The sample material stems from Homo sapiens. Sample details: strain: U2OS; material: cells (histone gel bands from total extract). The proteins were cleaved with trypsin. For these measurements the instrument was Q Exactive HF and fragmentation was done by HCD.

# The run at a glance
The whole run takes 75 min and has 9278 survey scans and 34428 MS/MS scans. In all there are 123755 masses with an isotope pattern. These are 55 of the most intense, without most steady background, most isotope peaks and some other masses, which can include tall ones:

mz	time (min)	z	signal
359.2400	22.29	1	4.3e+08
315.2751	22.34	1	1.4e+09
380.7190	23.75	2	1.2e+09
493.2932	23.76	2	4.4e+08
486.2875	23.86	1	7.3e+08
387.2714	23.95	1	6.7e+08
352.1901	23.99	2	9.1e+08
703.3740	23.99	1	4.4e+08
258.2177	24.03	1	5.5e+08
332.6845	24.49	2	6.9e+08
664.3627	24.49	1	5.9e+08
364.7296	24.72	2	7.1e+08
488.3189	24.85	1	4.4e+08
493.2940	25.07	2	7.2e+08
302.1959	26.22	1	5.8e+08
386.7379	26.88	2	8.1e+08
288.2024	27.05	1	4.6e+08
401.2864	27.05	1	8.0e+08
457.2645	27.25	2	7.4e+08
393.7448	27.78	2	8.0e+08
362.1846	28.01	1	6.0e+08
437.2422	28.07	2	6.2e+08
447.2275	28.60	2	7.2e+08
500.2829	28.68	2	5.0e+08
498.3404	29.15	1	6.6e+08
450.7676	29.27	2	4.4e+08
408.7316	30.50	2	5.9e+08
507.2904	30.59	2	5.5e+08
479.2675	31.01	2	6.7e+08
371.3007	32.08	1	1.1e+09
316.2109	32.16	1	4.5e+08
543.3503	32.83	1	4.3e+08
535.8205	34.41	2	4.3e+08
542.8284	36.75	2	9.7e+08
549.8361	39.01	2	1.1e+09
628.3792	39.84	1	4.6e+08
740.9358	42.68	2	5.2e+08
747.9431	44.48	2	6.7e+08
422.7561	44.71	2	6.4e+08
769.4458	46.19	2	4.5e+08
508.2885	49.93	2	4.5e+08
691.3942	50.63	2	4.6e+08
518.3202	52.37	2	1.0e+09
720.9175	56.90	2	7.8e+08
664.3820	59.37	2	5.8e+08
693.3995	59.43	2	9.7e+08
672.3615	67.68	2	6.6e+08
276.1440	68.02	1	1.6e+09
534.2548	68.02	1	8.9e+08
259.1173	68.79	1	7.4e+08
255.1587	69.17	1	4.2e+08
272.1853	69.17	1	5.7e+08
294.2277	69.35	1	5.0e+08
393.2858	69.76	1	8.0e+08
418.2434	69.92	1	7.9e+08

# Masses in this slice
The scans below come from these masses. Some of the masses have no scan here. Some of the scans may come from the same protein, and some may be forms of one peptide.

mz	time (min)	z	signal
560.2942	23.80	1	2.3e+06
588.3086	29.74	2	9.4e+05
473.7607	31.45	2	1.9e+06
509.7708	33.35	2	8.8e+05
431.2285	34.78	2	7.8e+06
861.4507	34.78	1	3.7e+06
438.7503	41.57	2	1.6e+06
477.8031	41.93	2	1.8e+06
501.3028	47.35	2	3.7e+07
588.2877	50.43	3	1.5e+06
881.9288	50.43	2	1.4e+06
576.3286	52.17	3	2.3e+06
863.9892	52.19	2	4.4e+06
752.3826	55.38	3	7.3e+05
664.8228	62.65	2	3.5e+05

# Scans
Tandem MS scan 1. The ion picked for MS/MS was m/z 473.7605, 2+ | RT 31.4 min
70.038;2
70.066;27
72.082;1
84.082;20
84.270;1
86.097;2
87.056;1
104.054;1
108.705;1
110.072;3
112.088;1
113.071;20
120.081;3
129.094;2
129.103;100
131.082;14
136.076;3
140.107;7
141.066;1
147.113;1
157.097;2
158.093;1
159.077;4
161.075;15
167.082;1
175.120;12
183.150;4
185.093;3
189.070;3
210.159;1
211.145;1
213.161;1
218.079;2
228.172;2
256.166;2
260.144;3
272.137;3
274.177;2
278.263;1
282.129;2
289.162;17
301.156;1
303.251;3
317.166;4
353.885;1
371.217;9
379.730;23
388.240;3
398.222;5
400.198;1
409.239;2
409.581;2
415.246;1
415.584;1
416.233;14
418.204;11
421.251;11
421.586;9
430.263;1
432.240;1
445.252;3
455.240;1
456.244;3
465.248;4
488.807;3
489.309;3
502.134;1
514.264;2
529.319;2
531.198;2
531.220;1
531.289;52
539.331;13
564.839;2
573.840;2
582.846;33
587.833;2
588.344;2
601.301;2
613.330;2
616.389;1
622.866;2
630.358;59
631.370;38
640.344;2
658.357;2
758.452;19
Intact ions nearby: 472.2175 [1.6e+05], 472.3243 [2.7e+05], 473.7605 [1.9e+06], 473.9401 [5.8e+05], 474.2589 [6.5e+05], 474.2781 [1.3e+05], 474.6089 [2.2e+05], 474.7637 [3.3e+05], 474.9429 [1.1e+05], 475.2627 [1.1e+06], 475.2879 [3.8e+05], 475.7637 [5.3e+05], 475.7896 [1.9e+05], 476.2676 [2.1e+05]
Fragment assignments: imm(V) (72.082); imm(K-17) (84.082); imm(L/I) (86.097); imm(N) (87.056); imm(M) (104.054); imm(R-17) (112.088); y(1)-17 (158.093); a(2) (161.075); y(1) (175.120); b(2) (189.070); int(VI) (213.161); int(KV) (228.172); int(MK) (260.144); y(2)-17 (272.137); y(2) (289.162); b(3) (317.166); y(6)-17^2 (371.217); y(6)^2 (379.730); a(4) (388.240); b(4)-18 (398.222); y(3)-18 (400.198); b(4) (416.233); y(3) (418.204); y(7)^2 (445.252); int(VIEN) (456.244); precursor-17^2 (465.248); y(4)-17 (514.264); b(5) (529.319); y(4) (531.289); y(5)-17 (613.330); y(5) (630.358); b(6)-18 (640.344); b(6) (658.357); y(6) (758.452)
Call: GMKVIENR (99%)
From: Isoform 2 of Tropomyosin alpha-3 chain (TPM3, P06753-2) (or a close relative)

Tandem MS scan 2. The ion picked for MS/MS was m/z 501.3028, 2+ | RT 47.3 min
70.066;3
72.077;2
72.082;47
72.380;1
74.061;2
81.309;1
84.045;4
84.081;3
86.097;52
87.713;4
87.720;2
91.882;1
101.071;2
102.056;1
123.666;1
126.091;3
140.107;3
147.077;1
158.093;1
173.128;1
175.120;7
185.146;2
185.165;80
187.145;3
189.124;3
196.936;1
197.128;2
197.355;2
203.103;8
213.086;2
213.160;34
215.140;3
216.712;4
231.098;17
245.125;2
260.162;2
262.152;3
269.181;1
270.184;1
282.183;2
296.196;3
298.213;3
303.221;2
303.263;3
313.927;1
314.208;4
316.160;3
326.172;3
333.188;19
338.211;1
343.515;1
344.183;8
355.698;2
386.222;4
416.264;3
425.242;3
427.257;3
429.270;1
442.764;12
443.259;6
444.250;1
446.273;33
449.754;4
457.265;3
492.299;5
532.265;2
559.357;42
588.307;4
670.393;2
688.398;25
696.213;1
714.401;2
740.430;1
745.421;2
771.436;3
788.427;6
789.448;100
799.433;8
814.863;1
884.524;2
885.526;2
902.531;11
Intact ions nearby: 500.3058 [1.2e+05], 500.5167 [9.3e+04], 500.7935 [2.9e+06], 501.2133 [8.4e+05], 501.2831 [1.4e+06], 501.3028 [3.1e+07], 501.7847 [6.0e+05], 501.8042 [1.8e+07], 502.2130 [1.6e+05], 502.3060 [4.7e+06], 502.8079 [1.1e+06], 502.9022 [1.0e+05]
Fragment assignments: imm(V) (72.082); imm(T) (74.061); imm(E-18) (84.045); imm(L/I) (86.097); imm(E) (102.056); y(1)-17 (158.093); y(1) (175.120); a(2) (185.165); int(LT-28) (187.145); int(LT-18) (197.128); int(TE-28) (203.103); int(TE-18) (213.086); b(2) (213.160); int(LT) (215.140); int(TE) (231.098); y(2)-17 (245.125); y(2) (262.152); b(3)-18 (296.196); int(IIA) (298.213); b(3) (314.208); y(3)-17 (316.160); int(LTE-18) (326.172); y(3) (333.188); int(LTE) (344.183); y(7)-18^2 (386.222); b(4)-18 (425.242); int(EIIA) (427.257); y(8)-18^2 (442.764); y(8)-17^2 (443.259); y(4) (446.273); int(LTEI) (457.265); precursor-18^2 (492.299); y(5) (559.357); y(6)-18 (670.393); y(6) (688.398); y(7)-18 (771.436); y(7) (789.448); y(8)-18 (884.524); y(8)-18 13C (885.526); y(8) (902.531)
Call: VLTEIIASR (99%)
From: Annexin A5 (ANXA5, P08758)

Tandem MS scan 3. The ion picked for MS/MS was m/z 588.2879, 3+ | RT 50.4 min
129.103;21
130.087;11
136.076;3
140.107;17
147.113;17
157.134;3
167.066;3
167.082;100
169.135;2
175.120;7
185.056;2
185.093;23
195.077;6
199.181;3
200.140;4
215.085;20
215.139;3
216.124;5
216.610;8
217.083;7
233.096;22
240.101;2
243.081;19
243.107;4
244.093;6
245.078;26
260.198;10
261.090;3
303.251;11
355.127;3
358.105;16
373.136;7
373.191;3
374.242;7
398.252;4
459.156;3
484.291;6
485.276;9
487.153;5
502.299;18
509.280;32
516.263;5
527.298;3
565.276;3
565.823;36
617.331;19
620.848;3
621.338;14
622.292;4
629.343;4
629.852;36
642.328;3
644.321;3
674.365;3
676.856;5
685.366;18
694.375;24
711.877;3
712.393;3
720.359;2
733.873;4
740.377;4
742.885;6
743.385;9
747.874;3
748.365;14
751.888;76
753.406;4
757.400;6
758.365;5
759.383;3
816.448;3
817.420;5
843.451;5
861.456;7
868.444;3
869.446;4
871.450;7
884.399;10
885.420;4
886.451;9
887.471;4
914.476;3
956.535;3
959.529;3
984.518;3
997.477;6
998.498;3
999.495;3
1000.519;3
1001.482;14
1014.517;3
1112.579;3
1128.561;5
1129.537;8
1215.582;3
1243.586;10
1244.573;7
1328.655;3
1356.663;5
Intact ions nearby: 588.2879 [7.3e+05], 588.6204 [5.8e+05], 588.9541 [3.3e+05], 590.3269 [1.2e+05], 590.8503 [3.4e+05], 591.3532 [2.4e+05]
Fragment assignments: y(1)-18 (129.103); y(1)-17 (130.087); y(1) (147.113); int(DE-28) (217.083); a(2) (233.096); b(2)-18 (243.081); int(DQ) (244.093); int(DE) (245.078); y(2) (260.198); b(2) (261.090); int(DEQ-18) (355.127); b(3)-18 (358.105); int(DEQ) (373.136); y(3) (374.242); int(QIR) (398.252); y(4)-18 (484.291); y(4)-17 (485.276); b(4)-18 (487.153); y(4) (502.299); y(8)^2 (509.280); int(RLMD) (516.263); int(EQIR) (527.298); y(9)^2 (565.823); y(5) (617.331); y(10)-18^2 (620.848); y(10)-17^2 (621.338); y(10)^2 (629.852); y(11)-18^2 (685.366); y(11)^2 (694.375); y(12)-18^2 (742.885); y(12)-17^2 (743.385); y(6) (748.365); y(12)^2 (751.888); y(13)^2 (817.420); y(7)-18 (843.451); y(7) (861.456); b(7)-18 (884.399); b(8)-18 (997.477); y(8)-17 (1000.519)
Call: EMDEQIRLMDQNLK (99%)
From: Isoform 2 of Tropomyosin alpha-3 chain (TPM3, P06753-2) (or a close relative)

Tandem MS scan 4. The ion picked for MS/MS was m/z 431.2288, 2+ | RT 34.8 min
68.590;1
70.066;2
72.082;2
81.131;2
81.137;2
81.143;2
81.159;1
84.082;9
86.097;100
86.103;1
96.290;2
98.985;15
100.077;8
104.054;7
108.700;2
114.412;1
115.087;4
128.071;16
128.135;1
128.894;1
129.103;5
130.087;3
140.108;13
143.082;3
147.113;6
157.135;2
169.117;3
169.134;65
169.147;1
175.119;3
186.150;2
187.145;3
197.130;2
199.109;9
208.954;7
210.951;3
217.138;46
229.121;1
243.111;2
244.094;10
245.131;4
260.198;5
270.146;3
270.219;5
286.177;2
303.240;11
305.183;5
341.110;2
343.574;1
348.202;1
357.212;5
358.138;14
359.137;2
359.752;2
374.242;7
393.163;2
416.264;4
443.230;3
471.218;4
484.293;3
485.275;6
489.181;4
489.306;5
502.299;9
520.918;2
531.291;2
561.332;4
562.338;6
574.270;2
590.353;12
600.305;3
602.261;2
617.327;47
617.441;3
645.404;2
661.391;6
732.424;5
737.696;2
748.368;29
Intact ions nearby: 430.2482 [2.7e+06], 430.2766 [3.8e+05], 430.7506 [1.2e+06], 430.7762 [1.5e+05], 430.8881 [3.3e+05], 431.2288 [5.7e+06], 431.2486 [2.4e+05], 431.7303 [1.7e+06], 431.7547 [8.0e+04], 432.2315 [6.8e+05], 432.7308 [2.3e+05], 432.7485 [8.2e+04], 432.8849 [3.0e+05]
Against scan 3, this peptide measures about 901.40 Da lighter. Shared peaks include that scan's y(1), y(2), y(3), y(4), y(5) and y(6).
Fragment assignments: imm(K-17) (84.082); imm(L/I) (86.097); imm(M) (104.054); y(1)-18 (129.103); y(1)-17 (130.087); y(1) (147.113); a(2) (217.138); int(QN) (243.111); int(DQ) (244.094); b(2) (245.131); y(2) (260.198); y(3)-17 (357.212); int(DQN) (358.138); y(3) (374.242); int(DQNL) (471.218); y(4)-18 (484.293); y(4)-17 (485.275); int(MDQN) (489.181); y(4) (502.299); a(5) (574.270); y(5)-17 (600.305); b(5) (602.261); y(5) (617.327); y(6) (748.368)
Call: LMDQNLK (99%)
From: Isoform 2 of Tropomyosin alpha-3 chain (TPM3, P06753-2) (or a close relative)

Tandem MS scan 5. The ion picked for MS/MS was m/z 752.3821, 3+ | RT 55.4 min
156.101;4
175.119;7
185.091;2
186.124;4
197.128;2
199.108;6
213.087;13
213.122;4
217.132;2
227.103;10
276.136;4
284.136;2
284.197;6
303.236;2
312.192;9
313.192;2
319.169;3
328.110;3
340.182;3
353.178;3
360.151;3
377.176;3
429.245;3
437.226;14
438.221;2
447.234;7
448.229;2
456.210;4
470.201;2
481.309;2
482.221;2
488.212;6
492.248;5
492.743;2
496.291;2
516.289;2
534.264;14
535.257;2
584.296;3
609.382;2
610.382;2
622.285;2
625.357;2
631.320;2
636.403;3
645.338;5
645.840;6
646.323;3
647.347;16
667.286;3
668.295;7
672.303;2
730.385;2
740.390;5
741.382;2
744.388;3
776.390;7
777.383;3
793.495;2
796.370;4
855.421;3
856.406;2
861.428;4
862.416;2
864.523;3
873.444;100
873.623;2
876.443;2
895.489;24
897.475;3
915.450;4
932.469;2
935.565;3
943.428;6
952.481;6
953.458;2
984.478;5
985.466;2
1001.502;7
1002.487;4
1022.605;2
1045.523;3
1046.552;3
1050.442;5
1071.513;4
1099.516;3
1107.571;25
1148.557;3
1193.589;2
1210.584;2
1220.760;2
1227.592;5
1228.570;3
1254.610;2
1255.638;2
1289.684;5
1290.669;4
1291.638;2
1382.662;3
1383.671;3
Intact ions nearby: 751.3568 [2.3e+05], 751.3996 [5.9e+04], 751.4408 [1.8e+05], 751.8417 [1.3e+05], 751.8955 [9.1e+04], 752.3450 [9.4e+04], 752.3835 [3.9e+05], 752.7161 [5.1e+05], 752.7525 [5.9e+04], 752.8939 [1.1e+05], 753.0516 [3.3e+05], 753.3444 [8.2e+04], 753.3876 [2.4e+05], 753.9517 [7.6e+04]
Fragment assignments: no assignments
Call: no confident match

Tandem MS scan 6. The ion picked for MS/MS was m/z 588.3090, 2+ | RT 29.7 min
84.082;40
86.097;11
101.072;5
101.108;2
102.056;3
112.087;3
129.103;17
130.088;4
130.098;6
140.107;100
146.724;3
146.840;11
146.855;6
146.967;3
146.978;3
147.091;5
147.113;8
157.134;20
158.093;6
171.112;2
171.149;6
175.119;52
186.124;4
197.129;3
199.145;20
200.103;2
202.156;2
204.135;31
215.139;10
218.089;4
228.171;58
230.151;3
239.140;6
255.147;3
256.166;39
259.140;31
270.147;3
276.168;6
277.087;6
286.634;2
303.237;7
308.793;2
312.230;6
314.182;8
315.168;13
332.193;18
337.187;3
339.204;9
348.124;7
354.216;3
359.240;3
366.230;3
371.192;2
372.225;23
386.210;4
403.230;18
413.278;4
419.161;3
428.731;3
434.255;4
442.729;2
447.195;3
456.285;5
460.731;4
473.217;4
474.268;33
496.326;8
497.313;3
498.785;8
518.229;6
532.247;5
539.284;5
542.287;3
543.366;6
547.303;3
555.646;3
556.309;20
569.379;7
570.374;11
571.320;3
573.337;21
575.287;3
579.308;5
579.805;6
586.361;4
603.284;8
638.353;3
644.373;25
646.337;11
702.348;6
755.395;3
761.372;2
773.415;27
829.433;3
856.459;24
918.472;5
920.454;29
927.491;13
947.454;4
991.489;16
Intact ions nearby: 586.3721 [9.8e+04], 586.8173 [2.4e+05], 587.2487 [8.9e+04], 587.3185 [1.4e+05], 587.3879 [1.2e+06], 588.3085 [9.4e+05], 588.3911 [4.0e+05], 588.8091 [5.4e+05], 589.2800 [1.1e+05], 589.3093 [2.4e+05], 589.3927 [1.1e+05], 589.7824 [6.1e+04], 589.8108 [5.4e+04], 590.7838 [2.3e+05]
Fragment assignments: imm(K-17) (84.082); imm(Q) (101.072); imm(K) (101.108); imm(E) (102.056); y(1)-18 (129.103); y(1)-17 (130.088); y(1) (147.113); a(1) (157.134); int(AV) (171.112); y(2)-18 (186.124); int(AQ) (200.103); y(2) (204.135); a(2) (228.171); b(2)-17 (239.140); b(2) (256.166); int(M[+15.9949]E) (277.087); y(3)-18 (314.182); y(3)-17 (315.168); y(3) (332.193); b(3)-64 (339.204); int(AM[+15.9949]E) (348.124); int(EAVA) (371.192); y(4) (403.230); int(AM[+15.9949]EA) (419.161); y(9)-64^2 (428.731); int(M[+15.9949]EAV) (447.195); y(9)^2 (460.731); y(5) (474.268); b(4) (532.247); b(5)-64 (539.284); y(6)-17 (556.309); y(6) (573.337); a(5) (575.287); precursor-18^2 (579.308); precursor-18^2 13C (579.805); b(5) (603.284); b(6)-64 (638.353); y(7) (644.373); b(6) (702.348); y(8) (773.415); y(9)-64 (856.459); y(9) (920.454); y(10)-64 (927.491); y(10) (991.489)
Call: K[+56.0262]AM[+15.9949]EAVAAQGK (90%)
From: Phosphoglycerate mutase 1 (PGAM1, P18669) (or a close relative)

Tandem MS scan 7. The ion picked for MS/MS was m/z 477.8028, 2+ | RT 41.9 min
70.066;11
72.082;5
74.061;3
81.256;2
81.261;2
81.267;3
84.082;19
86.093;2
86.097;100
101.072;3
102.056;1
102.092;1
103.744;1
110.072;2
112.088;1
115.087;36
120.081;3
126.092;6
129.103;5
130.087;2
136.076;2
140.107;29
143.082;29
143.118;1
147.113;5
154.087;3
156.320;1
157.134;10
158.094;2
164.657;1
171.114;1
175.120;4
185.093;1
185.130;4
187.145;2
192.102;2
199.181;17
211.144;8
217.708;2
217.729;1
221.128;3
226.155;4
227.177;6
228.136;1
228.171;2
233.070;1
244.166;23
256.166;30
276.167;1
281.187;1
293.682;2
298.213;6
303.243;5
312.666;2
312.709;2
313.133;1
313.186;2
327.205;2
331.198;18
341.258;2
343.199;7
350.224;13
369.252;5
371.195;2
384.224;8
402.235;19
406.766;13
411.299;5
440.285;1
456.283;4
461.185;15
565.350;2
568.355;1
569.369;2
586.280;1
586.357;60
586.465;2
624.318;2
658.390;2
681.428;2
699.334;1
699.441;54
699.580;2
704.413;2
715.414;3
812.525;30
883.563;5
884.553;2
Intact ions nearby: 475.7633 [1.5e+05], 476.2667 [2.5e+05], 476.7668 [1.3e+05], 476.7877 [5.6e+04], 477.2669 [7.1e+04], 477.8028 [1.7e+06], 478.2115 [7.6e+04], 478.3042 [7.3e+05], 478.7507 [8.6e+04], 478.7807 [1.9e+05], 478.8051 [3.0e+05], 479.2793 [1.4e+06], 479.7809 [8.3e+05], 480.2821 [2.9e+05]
Fragment assignments: imm(P) (70.066); imm(K-17) (84.082); imm(L/I) (86.097); a(2) (115.087); y(1)-18 (129.103); y(1)-17 (130.087); b(2) (143.082); y(1) (147.113); int(AL-28) (157.134); int(SP) (185.093); int(AL) (185.130); int(LL-28) (199.181); y(2)-18 (226.155); int(LL) (227.177); a(3) (228.171); y(2) (244.166); b(3) (256.166); y(5)^2 (293.682); int(LK[+56.0262]) (298.213); b(6)^2 (312.709); y(3)-18 (313.186); y(3) (331.198); a(4) (341.258); int(K[+56.0262]AS) (343.199); y(6)^2 (350.224); b(4) (369.252); y(4)-18 (384.224); y(4) (402.235); y(7)^2 (406.766); int(LLK[+56.0262]) (411.299); int(LK[+56.0262]AS) (456.283); y(5) (586.357); y(6)-18 (681.428); y(6) (699.441); y(7) (812.525); y(8) (883.563)
Call: AALLK[+56.0262]ASPK (90%)
From: Large ribosomal subunit protein eL14 (RPL14, P50914)

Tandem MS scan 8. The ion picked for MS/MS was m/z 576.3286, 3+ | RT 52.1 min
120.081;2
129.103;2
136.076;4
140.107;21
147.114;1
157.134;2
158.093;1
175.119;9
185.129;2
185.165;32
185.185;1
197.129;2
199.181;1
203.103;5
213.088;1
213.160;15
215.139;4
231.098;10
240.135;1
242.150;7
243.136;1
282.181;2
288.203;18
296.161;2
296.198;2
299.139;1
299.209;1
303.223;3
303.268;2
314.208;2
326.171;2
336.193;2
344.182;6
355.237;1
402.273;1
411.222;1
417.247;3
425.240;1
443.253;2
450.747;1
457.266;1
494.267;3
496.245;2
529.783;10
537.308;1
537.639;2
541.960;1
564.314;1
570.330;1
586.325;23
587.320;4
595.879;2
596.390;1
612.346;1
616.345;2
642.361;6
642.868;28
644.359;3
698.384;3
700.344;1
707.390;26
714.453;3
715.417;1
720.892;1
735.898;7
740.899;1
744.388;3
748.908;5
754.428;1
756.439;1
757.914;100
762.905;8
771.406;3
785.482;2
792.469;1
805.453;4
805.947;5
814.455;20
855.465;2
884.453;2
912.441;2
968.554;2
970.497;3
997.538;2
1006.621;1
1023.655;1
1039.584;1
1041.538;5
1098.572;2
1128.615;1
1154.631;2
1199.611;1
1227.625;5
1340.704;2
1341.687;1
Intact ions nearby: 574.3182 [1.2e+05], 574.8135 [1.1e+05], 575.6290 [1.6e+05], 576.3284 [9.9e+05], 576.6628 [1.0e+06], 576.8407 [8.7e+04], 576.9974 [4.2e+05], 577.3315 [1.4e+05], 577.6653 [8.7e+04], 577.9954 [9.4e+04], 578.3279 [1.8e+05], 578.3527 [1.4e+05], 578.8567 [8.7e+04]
Relative to scan 2, the neutral mass is about 725.37 Da heavier. The peaks in common include scan 2's b(2), b(3) and y(1).
Fragment assignments: int(IA-28) (157.134); y(1)-17 (158.093); y(1) (175.119); int(IA) (185.129); a(2) (185.165); int(LT-18) (197.129); int(TE-28) (203.103); int(TE-18) (213.088); b(2) (213.160); int(LT) (215.139); int(TE) (231.098); int(EI) (243.136); y(2) (288.203); b(3)-18 (296.198); b(3) (314.208); int(LTE-18) (326.171); int(LTE) (344.182); y(3) (417.247); b(4)-18 (425.240); b(4) (443.253); y(7)^2 (450.747); int(LTEI) (457.266); y(8)^2 (494.267); y(9)^2 (529.783); precursor-18^3 (570.330); y(10)^2 (586.325); y(11)^2 (642.868); y(12)-18^2 (698.384); y(12)^2 (707.390); y(6) (744.388); y(13)-18^2 (748.908); y(13)^2 (757.914); y(14)-18^2 (805.453); y(14)-17^2 (805.947); y(14)^2 (814.455); y(8)-17 (970.497); y(9)-17 (1041.538)
Call: VLTEIIASRTPEELR (99%)
From: Annexin A5 (ANXA5, P08758)

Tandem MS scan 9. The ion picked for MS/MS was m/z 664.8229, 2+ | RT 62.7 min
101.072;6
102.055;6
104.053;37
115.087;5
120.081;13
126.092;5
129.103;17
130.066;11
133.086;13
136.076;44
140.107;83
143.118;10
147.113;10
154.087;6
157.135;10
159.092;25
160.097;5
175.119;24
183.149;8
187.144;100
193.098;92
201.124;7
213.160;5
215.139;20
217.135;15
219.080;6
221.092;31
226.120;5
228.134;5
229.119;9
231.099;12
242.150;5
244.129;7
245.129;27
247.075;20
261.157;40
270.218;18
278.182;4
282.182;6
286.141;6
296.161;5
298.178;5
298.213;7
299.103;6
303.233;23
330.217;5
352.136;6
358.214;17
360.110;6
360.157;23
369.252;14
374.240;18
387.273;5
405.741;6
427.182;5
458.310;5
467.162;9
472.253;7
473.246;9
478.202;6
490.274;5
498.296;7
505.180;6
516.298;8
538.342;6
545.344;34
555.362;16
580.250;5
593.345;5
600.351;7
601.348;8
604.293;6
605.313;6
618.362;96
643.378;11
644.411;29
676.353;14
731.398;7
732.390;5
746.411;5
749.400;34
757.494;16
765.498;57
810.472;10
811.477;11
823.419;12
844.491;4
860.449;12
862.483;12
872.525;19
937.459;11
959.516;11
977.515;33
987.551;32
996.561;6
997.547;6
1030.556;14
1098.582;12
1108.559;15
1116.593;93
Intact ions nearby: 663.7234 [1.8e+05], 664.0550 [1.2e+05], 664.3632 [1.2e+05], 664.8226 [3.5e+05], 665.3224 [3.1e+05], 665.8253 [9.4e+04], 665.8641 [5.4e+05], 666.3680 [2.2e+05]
Fragment assignments: imm(M) (104.053); imm(F) (120.081); y(1)-18 (129.103); imm(Y) (136.076); y(1) (147.113); a(2) (193.098); b(2) (221.092); y(2)-17 (244.129); y(2) (261.157); b(3) (352.136); int(PFI) (358.214); int(MDL) (360.157); y(3) (374.240); b(4) (467.162); b(5) (580.250); y(5) (618.362); y(6) (749.400); y(7) (862.483); y(8)-18 (959.516); y(8) (977.515); y(9) (1108.559)
Call: GYMDLMPFINK (99%)
From: Thioredoxin-like protein 1 (TXNL1, O43396)

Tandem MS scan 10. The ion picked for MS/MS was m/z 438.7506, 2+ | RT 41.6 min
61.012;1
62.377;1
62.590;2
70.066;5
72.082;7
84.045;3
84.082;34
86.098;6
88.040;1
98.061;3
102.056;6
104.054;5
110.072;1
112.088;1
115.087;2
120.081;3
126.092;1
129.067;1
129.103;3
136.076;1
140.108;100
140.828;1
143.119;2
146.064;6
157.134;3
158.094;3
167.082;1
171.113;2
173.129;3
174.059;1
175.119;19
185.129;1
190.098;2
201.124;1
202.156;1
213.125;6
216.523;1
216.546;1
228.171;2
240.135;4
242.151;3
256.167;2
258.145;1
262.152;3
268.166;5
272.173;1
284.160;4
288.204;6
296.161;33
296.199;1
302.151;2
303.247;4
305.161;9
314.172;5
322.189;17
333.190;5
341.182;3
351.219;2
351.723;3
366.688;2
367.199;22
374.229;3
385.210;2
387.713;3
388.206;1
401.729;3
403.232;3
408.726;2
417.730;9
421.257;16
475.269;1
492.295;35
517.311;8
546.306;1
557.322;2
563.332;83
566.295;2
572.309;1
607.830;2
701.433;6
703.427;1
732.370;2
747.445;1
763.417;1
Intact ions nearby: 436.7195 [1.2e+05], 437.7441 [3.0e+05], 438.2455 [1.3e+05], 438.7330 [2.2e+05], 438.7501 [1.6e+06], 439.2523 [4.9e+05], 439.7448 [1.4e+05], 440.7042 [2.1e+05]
Fragment assignments: imm(V) (72.082); imm(E-18) (84.045); a(1) (102.056); imm(R-17) (112.088); imm(F) (120.081); int(AV-28) (143.119); y(1)-17 (158.094); int(AV) (171.113); y(1) (175.119); int(K[+56.0262]A-28) (228.171); int(AAV) (242.151); int(K[+56.0262]A) (256.167); b(2)-18 (296.161); y(2)-17 (305.161); b(2) (314.172); y(2) (322.189); b(3)-18 (367.199); y(6)^2 (374.229); b(3) (385.210); y(3) (421.257); y(4)-17 (475.269); y(4) (492.295); y(5)-17 (546.306); y(5) (563.332)
Call: EK[+56.0262]AAVFR (90%)
From: Aminoacyl tRNA synthase complex-interacting multifunctional protein 2 (AIMP2, Q13155)

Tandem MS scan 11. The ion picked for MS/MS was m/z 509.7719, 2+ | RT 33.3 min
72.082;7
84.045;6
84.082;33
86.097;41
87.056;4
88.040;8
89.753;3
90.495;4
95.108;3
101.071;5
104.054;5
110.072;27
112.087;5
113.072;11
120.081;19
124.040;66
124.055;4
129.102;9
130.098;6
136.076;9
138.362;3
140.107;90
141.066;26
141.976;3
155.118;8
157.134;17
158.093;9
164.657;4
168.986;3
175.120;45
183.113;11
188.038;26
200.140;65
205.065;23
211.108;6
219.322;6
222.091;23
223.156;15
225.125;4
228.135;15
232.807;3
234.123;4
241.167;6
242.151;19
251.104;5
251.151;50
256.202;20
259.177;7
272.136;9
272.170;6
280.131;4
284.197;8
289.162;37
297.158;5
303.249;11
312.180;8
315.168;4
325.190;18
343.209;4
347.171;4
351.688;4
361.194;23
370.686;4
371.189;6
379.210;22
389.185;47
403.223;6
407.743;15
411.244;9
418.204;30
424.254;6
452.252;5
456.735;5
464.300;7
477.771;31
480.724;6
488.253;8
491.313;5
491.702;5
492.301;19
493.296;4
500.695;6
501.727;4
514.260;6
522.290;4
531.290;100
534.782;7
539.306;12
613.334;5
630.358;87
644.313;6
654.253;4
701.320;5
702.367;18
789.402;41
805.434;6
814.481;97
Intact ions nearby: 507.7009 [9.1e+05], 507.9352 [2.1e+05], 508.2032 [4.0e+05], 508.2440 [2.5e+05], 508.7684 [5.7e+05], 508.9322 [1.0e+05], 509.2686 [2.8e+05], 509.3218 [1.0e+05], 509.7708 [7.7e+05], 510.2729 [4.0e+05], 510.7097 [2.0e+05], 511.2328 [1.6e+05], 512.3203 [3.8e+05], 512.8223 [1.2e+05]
Compared with scan 1, the neutral mass is about 72.02 Da heavier. The peaks in common include scan 1's y(1), y(2), y(3), y(4) and y(5). Shifted by that mass: that scan's b(3) to 389.185, b(4) to 488.253.
Fragment assignments: imm(V) (72.082); imm(E-18) (84.045); imm(L/I) (86.097); imm(N) (87.056); imm(M) (104.054); imm(R-17) (112.087); b(2)-64 (141.066); y(1)-17 (158.093); y(1) (175.120); b(2) (205.065); y(2)-17 (272.136); y(2) (289.162); b(3)-64 (325.190); a(3) (361.194); b(3) (389.185); y(6)^2 (407.743); y(3) (418.204); b(4)-64 (424.254); precursor-64^2 (477.771); b(4) (488.253); y(4)-17 (514.260); y(4) (531.290); y(5)-17 (613.334); y(5) (630.358); y(6) (814.481)
Call: GM[+15.9949]K[+56.0262]VIENR (90%)
From: Isoform 2 of Tropomyosin alpha-3 chain (TPM3, P06753-2) (or a close relative)

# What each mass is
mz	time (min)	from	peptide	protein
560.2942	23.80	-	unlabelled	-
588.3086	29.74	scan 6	K[+56.0262]AM[+15.9949]EAVAAQGK	PGAM1 (or a close relative)
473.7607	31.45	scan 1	GMKVIENR	TPM3 (or a close relative)
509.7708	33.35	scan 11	GM[+15.9949]K[+56.0262]VIENR	TPM3 (or a close relative)
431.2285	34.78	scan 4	LMDQNLK	TPM3 (or a close relative)
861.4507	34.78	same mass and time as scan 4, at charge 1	LMDQNLK	TPM3 (or a close relative)
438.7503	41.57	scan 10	EK[+56.0262]AAVFR	AIMP2
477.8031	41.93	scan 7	AALLK[+56.0262]ASPK	RPL14
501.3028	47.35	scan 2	VLTEIIASR	ANXA5
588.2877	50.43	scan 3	EMDEQIRLMDQNLK	TPM3 (or a close relative)
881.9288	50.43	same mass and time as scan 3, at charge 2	EMDEQIRLMDQNLK	TPM3 (or a close relative)
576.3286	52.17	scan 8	VLTEIIASRTPEELR	ANXA5
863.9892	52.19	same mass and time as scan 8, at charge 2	VLTEIIASRTPEELR	ANXA5
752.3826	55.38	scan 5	unlabelled	-
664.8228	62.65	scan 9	GYMDLMPFINK	TXNL1

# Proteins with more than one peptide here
- Scans 1, 3, 4 and 11: 3 peptides of Isoform 2 of Tropomyosin alpha-3 chain (TPM3, P06753-2). These scans cover residues 90-97 and 156-169 of its 248 residues. Each could also come from a close relative.
- Scans 2 and 8: 2 peptides of Annexin A5 (ANXA5, P08758). These scans cover residues 109-123 of its 320 residues.